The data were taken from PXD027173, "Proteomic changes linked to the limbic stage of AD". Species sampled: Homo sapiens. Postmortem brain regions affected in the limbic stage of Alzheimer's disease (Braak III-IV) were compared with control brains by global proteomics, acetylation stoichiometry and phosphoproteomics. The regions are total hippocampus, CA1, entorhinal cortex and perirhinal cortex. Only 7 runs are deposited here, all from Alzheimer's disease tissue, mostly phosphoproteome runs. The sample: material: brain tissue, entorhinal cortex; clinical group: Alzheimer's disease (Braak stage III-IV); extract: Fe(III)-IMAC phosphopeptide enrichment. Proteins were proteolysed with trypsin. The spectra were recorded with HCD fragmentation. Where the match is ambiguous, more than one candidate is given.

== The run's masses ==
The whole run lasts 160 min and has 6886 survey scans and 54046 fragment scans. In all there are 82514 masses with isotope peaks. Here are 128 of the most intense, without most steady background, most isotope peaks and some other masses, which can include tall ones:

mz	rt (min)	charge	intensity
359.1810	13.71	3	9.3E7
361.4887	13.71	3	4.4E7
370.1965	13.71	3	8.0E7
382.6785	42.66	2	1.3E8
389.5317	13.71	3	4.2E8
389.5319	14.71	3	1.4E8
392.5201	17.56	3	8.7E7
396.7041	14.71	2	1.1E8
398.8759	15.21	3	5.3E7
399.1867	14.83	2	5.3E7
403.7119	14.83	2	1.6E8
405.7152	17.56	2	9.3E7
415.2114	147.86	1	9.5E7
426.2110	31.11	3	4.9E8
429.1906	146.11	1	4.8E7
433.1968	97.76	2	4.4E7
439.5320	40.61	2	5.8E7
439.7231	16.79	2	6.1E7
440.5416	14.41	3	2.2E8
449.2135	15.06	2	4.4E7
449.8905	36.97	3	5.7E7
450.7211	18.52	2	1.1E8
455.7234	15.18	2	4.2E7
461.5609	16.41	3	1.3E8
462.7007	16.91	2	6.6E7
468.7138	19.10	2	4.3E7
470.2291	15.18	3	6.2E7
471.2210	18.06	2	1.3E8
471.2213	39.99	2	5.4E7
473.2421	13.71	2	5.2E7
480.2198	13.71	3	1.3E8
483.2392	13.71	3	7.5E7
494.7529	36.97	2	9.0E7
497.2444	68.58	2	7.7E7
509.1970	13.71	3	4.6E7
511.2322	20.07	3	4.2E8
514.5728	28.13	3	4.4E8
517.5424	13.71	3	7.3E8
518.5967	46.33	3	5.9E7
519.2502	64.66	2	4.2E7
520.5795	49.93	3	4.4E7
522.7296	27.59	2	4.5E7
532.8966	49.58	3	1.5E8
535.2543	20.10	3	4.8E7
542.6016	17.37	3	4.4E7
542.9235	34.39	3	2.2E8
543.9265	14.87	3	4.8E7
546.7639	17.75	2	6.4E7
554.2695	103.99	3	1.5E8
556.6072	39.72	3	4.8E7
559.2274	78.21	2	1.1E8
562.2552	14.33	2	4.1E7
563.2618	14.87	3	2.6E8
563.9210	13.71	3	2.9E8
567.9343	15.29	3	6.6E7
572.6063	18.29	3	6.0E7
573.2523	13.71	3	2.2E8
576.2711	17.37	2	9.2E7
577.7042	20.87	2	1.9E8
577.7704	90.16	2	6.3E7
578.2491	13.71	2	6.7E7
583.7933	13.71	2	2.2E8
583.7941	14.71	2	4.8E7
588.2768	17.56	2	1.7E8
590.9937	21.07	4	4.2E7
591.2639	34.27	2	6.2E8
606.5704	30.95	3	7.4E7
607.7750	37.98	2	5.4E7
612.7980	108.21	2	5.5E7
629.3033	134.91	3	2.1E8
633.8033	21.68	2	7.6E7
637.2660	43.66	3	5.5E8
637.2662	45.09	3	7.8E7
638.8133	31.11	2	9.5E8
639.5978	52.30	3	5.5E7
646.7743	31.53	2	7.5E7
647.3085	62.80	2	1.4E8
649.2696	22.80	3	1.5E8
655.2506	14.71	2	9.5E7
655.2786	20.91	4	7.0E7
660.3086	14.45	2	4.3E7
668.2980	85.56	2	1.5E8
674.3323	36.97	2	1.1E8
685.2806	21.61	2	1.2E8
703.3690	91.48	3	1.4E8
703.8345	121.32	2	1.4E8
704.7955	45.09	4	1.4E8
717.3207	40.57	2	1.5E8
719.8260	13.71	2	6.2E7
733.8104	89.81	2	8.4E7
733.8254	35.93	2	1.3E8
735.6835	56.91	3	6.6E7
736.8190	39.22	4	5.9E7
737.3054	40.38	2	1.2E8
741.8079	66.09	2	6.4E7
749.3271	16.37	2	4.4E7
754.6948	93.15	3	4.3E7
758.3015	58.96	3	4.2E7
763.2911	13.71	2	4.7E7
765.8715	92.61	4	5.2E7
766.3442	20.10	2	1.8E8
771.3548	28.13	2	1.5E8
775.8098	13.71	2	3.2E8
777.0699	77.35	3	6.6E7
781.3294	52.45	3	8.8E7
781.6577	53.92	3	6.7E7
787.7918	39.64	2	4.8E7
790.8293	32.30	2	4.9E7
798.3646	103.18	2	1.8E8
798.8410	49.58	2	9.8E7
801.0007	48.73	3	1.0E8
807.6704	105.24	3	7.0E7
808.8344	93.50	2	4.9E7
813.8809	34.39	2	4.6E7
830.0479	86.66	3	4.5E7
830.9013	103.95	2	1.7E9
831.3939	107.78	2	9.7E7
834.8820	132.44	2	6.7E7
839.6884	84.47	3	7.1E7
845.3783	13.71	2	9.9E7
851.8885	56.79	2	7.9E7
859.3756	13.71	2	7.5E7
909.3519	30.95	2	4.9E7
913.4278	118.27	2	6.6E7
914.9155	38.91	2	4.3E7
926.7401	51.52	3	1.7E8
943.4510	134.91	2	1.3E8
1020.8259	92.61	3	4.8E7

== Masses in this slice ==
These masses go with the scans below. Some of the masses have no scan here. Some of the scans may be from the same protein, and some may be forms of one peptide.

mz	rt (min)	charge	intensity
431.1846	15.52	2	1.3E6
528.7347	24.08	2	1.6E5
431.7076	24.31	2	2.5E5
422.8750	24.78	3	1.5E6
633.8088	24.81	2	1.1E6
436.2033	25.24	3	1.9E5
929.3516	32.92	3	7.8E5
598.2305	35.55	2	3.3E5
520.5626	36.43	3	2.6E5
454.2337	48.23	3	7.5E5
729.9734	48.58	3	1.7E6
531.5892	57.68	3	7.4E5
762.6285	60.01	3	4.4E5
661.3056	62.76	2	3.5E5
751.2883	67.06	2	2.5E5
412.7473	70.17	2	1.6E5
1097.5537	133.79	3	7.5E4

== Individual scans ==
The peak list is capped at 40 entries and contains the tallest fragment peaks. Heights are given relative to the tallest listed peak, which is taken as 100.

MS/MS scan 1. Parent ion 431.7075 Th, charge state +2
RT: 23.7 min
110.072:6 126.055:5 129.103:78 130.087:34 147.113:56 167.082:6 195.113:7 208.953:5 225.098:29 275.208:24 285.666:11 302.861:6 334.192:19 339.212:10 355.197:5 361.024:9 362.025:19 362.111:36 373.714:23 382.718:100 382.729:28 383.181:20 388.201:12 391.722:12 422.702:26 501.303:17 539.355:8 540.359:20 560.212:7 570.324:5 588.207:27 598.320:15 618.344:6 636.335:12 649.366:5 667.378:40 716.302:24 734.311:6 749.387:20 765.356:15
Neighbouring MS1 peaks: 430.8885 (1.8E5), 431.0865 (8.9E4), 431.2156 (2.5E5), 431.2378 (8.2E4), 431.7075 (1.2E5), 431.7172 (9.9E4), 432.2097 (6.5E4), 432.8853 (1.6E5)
Candidates, best first: {"PPS(+79.97)PEKK": 0.98}
Protein: Microtubule-associated protein 4 (MAP4, P27816)
Fragment assignments: 129.103 y1-H2O, 130.087 y1-NH3, 147.113 y1, 195.113 b2, 275.208 y2, 285.666 y5-H3PO4^2, 334.192 y6-H3PO4^2, 355.197 internal PEK, 362.111 b3, 382.718 precursor-H3PO4^2, 383.181 y6^2, 422.702 precursor-H2O^2, 501.303 y4, 560.212 a5, 570.324 y5-H3PO4, 588.207 b5, 667.378 y6-H3PO4, 716.302 b6, 765.356 y6

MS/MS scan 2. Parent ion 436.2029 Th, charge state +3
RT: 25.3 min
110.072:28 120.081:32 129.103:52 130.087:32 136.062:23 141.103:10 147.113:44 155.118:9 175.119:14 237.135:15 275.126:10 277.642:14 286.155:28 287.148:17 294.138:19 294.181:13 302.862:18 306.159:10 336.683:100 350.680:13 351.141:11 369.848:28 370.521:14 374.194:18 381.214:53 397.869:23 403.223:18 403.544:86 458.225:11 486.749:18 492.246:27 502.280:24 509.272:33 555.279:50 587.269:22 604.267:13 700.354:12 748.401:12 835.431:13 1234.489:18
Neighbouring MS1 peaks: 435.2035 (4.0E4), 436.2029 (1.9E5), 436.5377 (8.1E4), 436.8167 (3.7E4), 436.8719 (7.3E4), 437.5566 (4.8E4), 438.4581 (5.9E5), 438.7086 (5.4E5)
Candidates, best first: {"VHHSGS(+79.97)IQSFK": 0.85, "VHHS(+79.97)GSIQSFK": 0.10}
The fragments leave the site open.
Protein: Anoctamin-3 (ANO3, Q9BYT9)
Fragment assignments (best match): 110.072 Imm-H, 120.081 Imm-F, 129.103 y1-H2O, 130.087 y1-NH3, 147.113 y1, 237.135 b2, 275.126 internal HH, 294.138 b6-H3PO4^2, 294.181 y2, 350.680 b7-H3PO4^2, 374.194 b3, 381.214 y3, 403.544 precursor-H3PO4^3, 458.225 b9-H3PO4^2, 486.749 y9-H3PO4^2, 492.246 y4-NH3, 509.272 y4, 555.279 y10-H3PO4^2, 587.269 b6-H3PO4, 604.267 y10^2, 700.354 b7-H3PO4, 748.401 y7-H3PO4, 835.431 y8-H3PO4

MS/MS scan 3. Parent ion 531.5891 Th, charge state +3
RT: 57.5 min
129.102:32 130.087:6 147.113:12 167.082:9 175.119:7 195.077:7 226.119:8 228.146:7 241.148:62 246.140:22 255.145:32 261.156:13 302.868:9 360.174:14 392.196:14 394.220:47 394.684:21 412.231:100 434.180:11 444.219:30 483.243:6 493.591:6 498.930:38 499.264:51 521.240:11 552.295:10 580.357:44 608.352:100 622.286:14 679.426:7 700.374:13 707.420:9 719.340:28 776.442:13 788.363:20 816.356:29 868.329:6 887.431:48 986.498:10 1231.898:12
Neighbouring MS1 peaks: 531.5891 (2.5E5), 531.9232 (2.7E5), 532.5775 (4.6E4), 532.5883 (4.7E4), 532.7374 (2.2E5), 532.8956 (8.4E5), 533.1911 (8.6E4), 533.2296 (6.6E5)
Candidates, best first: {"RAPSPVVS(+79.97)PTEMNK": 0.99}
Protein: SH3 and multiple ankyrin repeat domains protein 2 (SHANK2, Q9UPX8)
Fragment assignments: 129.102 y1-H2O, 130.087 y1-NH3, 147.113 y1, 228.146 b2, 246.140 b5-H2O^2, 255.145 b5^2, 261.156 y2, 360.174 y6^2, 392.196 y3, 394.220 b4-H2O, 394.684 y7-H3PO4^2, 412.231 b4, 444.219 y8-H3PO4^2, 498.930 precursor-H3PO4^3, 499.264 precursor-H3PO4^3+i, 521.240 y4, 552.295 b11-H3PO4^2, 580.357 a6, 608.352 b6, 622.286 y5, 679.426 a7, 707.420 b7, 719.340 y6, 776.442 b8-H3PO4, 788.363 y7-H3PO4, 868.329 y7-H2O, 887.431 y8-H3PO4, 986.498 y9-H3PO4

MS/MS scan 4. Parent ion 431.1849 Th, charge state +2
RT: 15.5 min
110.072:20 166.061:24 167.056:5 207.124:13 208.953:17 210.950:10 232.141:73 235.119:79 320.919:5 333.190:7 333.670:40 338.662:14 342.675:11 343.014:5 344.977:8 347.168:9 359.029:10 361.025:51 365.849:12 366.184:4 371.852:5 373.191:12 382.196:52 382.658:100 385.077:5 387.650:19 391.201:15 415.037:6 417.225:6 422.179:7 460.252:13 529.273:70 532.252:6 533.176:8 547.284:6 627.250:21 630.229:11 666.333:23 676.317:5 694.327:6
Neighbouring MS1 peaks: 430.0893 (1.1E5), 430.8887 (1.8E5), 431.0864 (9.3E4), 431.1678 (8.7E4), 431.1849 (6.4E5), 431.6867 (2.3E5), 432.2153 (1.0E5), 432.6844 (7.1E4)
Candidates, best first: {"PHS(+79.97)IDGR": 0.99}
Protein: Heterogeneous nuclear ribonucleoproteins A2/B1 (HNRNPA2B1, P22626)
Fragment assignments: 110.072 Imm-H, 207.124 a2, 232.141 y2, 235.119 b2, 333.670 y6-H3PO4^2, 347.168 y3, 382.196 precursor-H3PO4^2, 382.658 y6^2, 417.225 b4-H3PO4, 422.179 precursor-H2O^2, 460.252 y4, 529.273 y5-H3PO4, 532.252 b5-H3PO4, 533.176 internal HS(+79.97)ID, 627.250 y5, 630.229 b5, 666.333 y6-H3PO4

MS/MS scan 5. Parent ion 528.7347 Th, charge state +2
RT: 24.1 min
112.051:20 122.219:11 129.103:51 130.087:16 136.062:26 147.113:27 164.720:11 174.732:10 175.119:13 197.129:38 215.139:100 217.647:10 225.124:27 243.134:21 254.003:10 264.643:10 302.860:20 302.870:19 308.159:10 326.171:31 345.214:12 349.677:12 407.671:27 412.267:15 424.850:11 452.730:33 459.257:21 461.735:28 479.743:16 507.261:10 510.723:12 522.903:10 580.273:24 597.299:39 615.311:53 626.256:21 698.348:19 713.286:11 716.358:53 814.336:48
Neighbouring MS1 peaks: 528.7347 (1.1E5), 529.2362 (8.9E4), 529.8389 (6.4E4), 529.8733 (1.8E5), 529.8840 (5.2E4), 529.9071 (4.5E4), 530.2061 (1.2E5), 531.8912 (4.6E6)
Candidates, best first: {"ELTSS(+79.97)GGPTK": 0.98}
Protein: Isoform B of Nucleoporin SEH1 (SEH1L, Q96EE3-1) (or a close relative)
Fragment assignments: 129.103 y1-H2O, 130.087 y1-NH3, 147.113 y1, 215.139 a2, 225.124 b2-H2O, 243.134 b2, 264.643 y6-H3PO4^2, 308.159 y7-H3PO4^2, 326.171 b3-H2O, 345.214 y3, 407.671 y8^2, 459.257 y5, 479.743 precursor-H3PO4^2, 615.311 y7-H3PO4, 626.256 y6, 713.286 y7, 716.358 y8-H3PO4, 814.336 y8

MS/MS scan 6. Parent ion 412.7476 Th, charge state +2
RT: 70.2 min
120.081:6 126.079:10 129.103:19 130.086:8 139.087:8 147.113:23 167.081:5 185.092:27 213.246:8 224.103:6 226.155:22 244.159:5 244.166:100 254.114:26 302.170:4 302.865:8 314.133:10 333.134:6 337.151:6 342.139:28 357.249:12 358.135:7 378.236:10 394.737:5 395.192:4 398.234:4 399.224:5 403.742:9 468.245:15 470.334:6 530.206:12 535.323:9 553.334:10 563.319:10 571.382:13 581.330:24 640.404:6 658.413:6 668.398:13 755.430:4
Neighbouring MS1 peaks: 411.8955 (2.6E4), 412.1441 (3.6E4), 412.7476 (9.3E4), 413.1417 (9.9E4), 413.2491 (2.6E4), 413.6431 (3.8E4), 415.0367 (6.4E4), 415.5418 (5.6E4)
Candidates, best first: {"S(-18.01)PSTLLPK": 0.90}
Protein: Microtubule-associated protein 4 (MAP4, P27816)
Fragment assignments: 129.103 y1-H2O, 130.086 y1-NH3, 139.087 a2, 147.113 y1, 167.081 b2, 185.092 internal PS, 226.155 y2-H2O, 244.166 y2, 254.114 b3, 302.170 internal STL, 337.151 b4-H2O, 357.249 y3, 378.236 y7^2, 399.224 internal PSTL, 403.742 precursor-H2O^2, 468.245 b5, 470.334 y4, 553.334 a6, 563.319 b6-H2O, 571.382 y5, 581.330 b6, 640.404 y6-H2O, 658.413 y6

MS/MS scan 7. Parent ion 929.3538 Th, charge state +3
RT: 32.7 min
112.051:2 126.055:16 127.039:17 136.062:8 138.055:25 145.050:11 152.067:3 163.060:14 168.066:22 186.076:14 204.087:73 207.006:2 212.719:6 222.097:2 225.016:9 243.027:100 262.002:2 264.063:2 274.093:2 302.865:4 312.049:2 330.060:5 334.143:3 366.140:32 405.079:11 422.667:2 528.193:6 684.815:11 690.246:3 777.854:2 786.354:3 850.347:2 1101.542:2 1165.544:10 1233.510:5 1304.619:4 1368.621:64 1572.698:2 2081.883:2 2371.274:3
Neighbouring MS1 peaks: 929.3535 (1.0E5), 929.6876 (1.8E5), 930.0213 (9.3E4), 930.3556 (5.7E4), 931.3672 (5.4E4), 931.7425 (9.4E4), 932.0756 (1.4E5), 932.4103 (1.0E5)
Candidates, best first: unknown

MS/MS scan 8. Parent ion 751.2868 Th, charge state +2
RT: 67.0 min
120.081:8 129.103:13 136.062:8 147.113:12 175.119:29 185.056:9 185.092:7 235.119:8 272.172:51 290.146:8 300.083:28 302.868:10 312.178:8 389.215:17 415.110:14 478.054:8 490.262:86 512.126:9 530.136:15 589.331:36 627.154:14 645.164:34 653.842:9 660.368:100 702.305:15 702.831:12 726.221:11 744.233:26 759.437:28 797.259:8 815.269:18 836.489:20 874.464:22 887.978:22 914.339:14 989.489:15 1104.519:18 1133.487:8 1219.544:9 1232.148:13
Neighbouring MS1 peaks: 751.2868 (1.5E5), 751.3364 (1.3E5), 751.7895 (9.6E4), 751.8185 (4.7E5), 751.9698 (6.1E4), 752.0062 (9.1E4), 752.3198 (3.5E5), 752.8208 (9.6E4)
Candidates, best first: {"S(+79.97)DDDDDVAVTVDR": 0.99}
Protein: Syntaxin-1A (STX1A, Q16623)
Fragment assignments: 175.119 y1, 185.056 b2-H3PO4, 290.146 y2, 300.083 b3-H3PO4, 389.215 y3, 415.110 b4-H3PO4, 490.262 y4, 530.136 b5-H3PO4, 589.331 y5, 645.164 b6-H3PO4, 660.368 y6, 702.305 precursor-H3PO4^2, 744.233 b7-H3PO4, 759.437 y7, 815.269 b8-H3PO4, 874.464 y8, 914.339 b9-H3PO4, 989.489 y9, 1104.519 y10, 1219.544 y11

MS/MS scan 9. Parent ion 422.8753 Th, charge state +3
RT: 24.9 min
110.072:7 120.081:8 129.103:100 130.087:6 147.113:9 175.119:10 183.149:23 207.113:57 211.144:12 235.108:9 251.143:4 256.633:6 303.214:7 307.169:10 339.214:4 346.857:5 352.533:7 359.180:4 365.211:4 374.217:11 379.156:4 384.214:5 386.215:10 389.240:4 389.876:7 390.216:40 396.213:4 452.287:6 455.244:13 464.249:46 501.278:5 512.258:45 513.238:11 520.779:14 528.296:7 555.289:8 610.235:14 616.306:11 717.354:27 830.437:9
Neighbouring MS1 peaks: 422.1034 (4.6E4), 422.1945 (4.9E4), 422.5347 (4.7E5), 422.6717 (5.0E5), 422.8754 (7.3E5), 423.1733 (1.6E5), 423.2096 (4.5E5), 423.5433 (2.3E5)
Candidates, best first: {"(+42.01)-AKPLTDS(+79.97)EKR": 0.99}
Protein: Glycogen phosphorylase, brain form (PYGB, P11216)
Fragment assignments: 175.119 y1, 251.143 y4-H3PO4^2, 303.214 y2, 359.180 y6-H3PO4^2, 390.216 precursor-H3PO4^3, 452.287 b4, 464.249 y8-H3PO4^2, 501.278 y4-H3PO4, 513.238 y8^2, 528.296 y9-H3PO4^2, 616.306 y5-H3PO4, 717.354 y6-H3PO4, 830.437 y7-H3PO4

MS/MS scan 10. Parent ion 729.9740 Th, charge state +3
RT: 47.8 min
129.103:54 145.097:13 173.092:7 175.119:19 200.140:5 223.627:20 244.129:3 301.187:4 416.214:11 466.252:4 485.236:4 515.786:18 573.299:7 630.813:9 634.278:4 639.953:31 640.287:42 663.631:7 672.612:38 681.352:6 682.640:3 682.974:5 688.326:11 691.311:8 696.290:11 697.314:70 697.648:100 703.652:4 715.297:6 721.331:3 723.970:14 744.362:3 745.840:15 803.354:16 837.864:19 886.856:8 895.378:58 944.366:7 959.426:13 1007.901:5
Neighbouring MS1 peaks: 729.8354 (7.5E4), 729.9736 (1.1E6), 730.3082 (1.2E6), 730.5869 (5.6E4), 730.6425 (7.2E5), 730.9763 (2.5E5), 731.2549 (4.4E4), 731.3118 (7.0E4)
Candidates, best first: {"TAKDS(+79.97)DDDDDVAVTVDRDR": 0.99}
Protein: Syntaxin-1A (STX1A, Q16623)
Fragment assignments: 145.097 a2, 173.092 b2, 175.119 y1, 200.140 internal AK, 223.627 y3^2, 244.129 internal KD, 301.187 b3, 416.214 b4, 466.252 y8^2, 485.236 b5-H3PO4, 515.786 y9^2, 573.299 y10^2, 630.813 y11^2, 672.612 y17^3, 688.326 y12^2, 696.290 y18^3, 697.314 precursor-H3PO4^3, 697.648 precursor-H3PO4^3+i, 715.297 b7-H3PO4, 723.970 precursor-H2O^3, 744.362 y6-NH3, 745.840 y13^2, 803.354 y14^2, 837.864 y15-H3PO4^2, 886.856 y15^2, 895.378 y16-H3PO4^2, 944.366 y16^2, 959.426 y17-H3PO4^2

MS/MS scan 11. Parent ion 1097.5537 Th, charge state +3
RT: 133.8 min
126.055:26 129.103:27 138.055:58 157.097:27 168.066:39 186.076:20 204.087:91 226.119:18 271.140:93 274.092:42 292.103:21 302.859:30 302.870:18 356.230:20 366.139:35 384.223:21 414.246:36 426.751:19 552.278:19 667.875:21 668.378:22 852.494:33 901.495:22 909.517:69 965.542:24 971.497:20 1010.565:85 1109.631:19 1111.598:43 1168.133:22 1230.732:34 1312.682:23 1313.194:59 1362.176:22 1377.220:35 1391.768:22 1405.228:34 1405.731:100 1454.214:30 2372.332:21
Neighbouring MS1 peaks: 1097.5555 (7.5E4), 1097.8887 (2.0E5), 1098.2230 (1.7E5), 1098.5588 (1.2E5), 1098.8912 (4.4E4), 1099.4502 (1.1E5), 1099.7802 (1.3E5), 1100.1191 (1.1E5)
Candidates, best first: {"GVNIGGAGS(+79.97)YIYEKPLAEGPQVTGPIEVPAAR": 0.90}
Protein: Cysteine-rich protein 2 (CRIP2, P52943)
Fragment assignments: 129.103 a2, 157.097 b2, 226.119 internal PQ, 271.140 b3, 356.230 a4, 384.223 b4, 414.246 y4, 426.751 y8^2, 552.278 b7-NH3, 667.875 y13^2, 668.378 y13^2+i, 852.494 y8, 901.495 y18^2, 909.517 y9, 965.542 y19^2, 971.497 b11-H3PO4, 1010.565 y10, 1109.631 y11, 1111.598 y21^2, 1168.133 y22^2, 1312.682 y25-H3PO4^2, 1313.194 y25-H3PO4^2+i, 1391.768 y14, 1405.228 y28-H3PO4^2, 1405.731 y28-H3PO4^2+i, 1454.214 y28^2

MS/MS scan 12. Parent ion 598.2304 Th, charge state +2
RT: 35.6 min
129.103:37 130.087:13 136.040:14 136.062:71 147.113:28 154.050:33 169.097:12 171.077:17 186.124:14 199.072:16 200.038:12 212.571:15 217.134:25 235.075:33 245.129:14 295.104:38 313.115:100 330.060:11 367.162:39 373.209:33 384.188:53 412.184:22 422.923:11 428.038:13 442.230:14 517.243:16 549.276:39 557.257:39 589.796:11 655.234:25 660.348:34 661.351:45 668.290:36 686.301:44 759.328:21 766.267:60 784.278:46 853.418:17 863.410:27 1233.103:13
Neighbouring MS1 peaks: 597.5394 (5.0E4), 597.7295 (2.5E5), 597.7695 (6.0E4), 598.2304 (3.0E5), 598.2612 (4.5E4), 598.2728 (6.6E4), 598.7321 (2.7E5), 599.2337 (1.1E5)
Candidates, best first: {"(-17.03)-QSNVEDS(+79.97)PEK": 0.99}
Protein: SH3 and multiple ankyrin repeat domains protein 2 (SHANK2, Q9UPX8)
Fragment assignments: 129.103 y1-H2O, 130.087 y1-NH3, 147.113 y1, 171.077 a2, 199.072 b2, 295.104 b3-H2O, 313.115 b3, 373.209 y3, 384.188 a4, 412.184 b4, 442.230 y4-H3PO4, 557.257 y5-H3PO4, 655.234 y5, 686.301 y6-H3PO4, 766.267 y6-H2O, 784.278 y6

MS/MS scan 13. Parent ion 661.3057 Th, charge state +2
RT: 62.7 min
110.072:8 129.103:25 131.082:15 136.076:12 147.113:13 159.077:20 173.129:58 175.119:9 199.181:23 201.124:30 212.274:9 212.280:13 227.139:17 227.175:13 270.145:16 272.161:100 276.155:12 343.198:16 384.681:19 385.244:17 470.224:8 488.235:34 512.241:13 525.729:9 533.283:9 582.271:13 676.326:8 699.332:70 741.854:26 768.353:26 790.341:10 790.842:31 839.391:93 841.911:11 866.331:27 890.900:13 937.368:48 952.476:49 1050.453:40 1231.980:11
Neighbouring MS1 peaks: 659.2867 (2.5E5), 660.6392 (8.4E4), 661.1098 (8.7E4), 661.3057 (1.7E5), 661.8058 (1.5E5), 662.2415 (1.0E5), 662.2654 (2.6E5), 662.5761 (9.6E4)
Candidates, best first: {"SAILAS(+79.97)PNPDEK": 0.99}
Protein: Syntaxin-1A (STX1A, Q16623)
Fragment assignments: 129.103 y1-H2O, 131.082 a2, 147.113 y1, 159.077 b2, 199.181 internal IL-CO, 227.175 internal IL, 272.161 b3, 276.155 y2, 384.681 y7-H3PO4^2, 385.244 b4, 470.224 y4-H2O, 488.235 y4, 525.729 y9^2, 533.283 y10-H3PO4^2, 582.271 y10^2, 699.332 y6, 768.353 y7-H3PO4, 839.391 y8-H3PO4, 866.331 y7, 937.368 y8, 952.476 y9-H3PO4, 1050.453 y9

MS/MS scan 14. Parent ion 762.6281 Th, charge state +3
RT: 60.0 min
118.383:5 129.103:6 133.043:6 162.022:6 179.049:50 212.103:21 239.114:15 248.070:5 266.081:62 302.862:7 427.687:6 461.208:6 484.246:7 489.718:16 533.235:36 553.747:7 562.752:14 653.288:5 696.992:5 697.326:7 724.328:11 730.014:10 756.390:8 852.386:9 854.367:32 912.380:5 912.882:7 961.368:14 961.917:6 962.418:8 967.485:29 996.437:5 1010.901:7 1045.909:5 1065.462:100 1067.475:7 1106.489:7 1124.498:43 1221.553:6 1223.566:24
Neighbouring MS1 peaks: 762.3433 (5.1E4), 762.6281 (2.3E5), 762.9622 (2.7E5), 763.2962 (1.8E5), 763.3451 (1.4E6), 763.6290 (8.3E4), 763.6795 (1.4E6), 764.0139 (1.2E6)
Candidates, best first: {"NM(+15.99)GGPY(+79.97)GGGNYGPGGSGGSGGYGGR": 0.40, "NM(+15.99)GGPYGGGNY(+79.97)GPGGSGGSGGYGGR": 0.20, "anything else": 0.40}
The fragments leave the site open.
Protein: Heterogeneous nuclear ribonucleoproteins A2/B1 (HNRNPA2B1, P22626), if the peptide is right
Fragment assignments (best match): 427.687 y10^2, 533.235 y13^2, 653.288 y7, 854.367 y10, 1065.462 y13

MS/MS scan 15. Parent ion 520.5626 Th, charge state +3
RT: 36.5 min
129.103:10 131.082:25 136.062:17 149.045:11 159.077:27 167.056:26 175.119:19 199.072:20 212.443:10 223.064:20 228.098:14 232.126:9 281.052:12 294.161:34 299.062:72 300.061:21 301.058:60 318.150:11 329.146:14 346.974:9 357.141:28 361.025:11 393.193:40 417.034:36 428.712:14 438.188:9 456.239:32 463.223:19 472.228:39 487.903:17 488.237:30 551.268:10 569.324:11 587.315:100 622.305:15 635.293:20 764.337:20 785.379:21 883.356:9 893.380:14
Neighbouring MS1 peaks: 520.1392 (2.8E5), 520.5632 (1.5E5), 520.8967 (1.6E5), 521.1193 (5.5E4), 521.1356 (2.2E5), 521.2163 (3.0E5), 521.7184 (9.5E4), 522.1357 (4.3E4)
Candidates, best first: {"RMS(+79.97)VIEEGDC(+57.02)KR": 0.99}
Protein: Glycogen phosphorylase, brain form (PYGB, P11216)
Fragment assignments: 175.119 y1, 232.126 y3^2, 318.150 y5^2, 438.188 y7-H2O^2, 456.239 b4-H3PO4, 487.903 precursor-H3PO4^3, 488.237 precursor-H3PO4^3+i, 569.324 b5-H3PO4, 635.293 y5, 764.337 y6, 893.380 y7

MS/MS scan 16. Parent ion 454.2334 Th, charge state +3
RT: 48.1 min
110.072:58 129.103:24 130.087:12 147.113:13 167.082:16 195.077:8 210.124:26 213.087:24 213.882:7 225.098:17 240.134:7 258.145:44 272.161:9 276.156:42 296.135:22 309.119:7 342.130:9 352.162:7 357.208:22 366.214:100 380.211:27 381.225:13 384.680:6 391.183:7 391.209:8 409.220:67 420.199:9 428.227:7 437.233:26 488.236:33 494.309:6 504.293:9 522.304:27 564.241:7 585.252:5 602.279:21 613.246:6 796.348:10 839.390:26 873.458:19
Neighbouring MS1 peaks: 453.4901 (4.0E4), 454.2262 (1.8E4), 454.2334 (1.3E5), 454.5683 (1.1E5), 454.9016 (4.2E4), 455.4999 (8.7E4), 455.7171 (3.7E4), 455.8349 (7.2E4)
Against scan 13, this peptide measures about 39.08 Da heavier. Recurring here: scan 13's y1, y2 and y4.
Candidates, best first: {"HSAILAS(-18.01)PNPDEK": 0.85, "anything else": 0.15}
Protein: Syntaxin-1A (STX1A, Q16623)
Fragment assignments: 110.072 Imm-H, 129.103 y1-H2O, 130.087 y1-NH3, 147.113 y1, 167.082 internal S(-18.01)P, 213.087 internal PD, 225.098 b2, 258.145 y2-H2O, 272.161 internal SAI, 276.156 y2, 296.135 b3, 342.130 internal PDE, 352.162 internal AS(-18.01)PN, 380.211 b8^2, 381.225 a4, 384.680 y7^2, 391.183 y3, 391.209 b4-H2O, 409.220 b4, 420.199 y8^2, 428.227 b9-H2O^2, 437.233 b9^2, 488.236 y4, 494.309 a5, 504.293 b5-H2O, 522.304 b5, 585.252 y5-NH3, 602.279 y5, 839.390 y8, 873.458 b9

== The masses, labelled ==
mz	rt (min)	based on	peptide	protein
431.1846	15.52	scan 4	PHS(+79.97)IDGR	HNRNPA2B1
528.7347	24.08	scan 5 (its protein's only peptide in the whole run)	ELTSS(+79.97)GGPTK	SEH1L (or a close relative) (rests on one peptide)
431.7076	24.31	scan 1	PPS(+79.97)PEKK	MAP4
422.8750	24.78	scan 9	(+42.01)-AKPLTDS(+79.97)EKR	PYGB
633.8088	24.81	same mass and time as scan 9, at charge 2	(+42.01)-AKPLTDS(+79.97)EKR	PYGB
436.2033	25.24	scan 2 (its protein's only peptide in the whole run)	VHHSGS(+79.97)IQSFK (site uncertain)	ANO3 (rests on one peptide)
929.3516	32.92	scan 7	unknown	-
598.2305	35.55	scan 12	(-17.03)-QSNVEDS(+79.97)PEK	SHANK2
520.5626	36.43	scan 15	RMS(+79.97)VIEEGDC(+57.02)KR	PYGB
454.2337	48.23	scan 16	HSAILAS(-18.01)PNPDEK	STX1A
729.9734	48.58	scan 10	TAKDS(+79.97)DDDDDVAVTVDRDR	STX1A
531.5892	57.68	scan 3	RAPSPVVS(+79.97)PTEMNK	SHANK2
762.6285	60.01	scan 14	NM(+15.99)GGPY(+79.97)GGGNYGPGGSGGSGGYGGR (only a guess)	HNRNPA2B1, if the peptide is right
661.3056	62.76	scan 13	SAILAS(+79.97)PNPDEK	STX1A
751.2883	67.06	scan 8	S(+79.97)DDDDDVAVTVDR	STX1A
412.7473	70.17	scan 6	S(-18.01)PSTLLPK	MAP4
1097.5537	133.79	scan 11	GVNIGGAGS(+79.97)YIYEKPLAEGPQVTGPIEVPAAR	CRIP2

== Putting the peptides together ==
- Scans 1 and 6: 2 peptides of Microtubule-associated protein 4 (MAP4, P27816). These scans cover residues 694-700 and 825-832 of its 1152 residues.
- Scans 3 and 12: 2 peptides of SH3 and multiple ankyrin repeat domains protein 2 (SHANK2, Q9UPX8). These scans cover residues 1016-1025 and 1706-1719 of its 1849 residues.
- Scans 8, 10, 13 and 16: 4 peptides of Syntaxin-1A (STX1A, Q16623). These scans cover residues 10-28 and 58-70 of its 288 residues.
- Scans 9 and 15: 2 peptides of Glycogen phosphorylase, brain form (PYGB, P11216). These scans cover residues 2-11 and 428-439 of its 843 residues.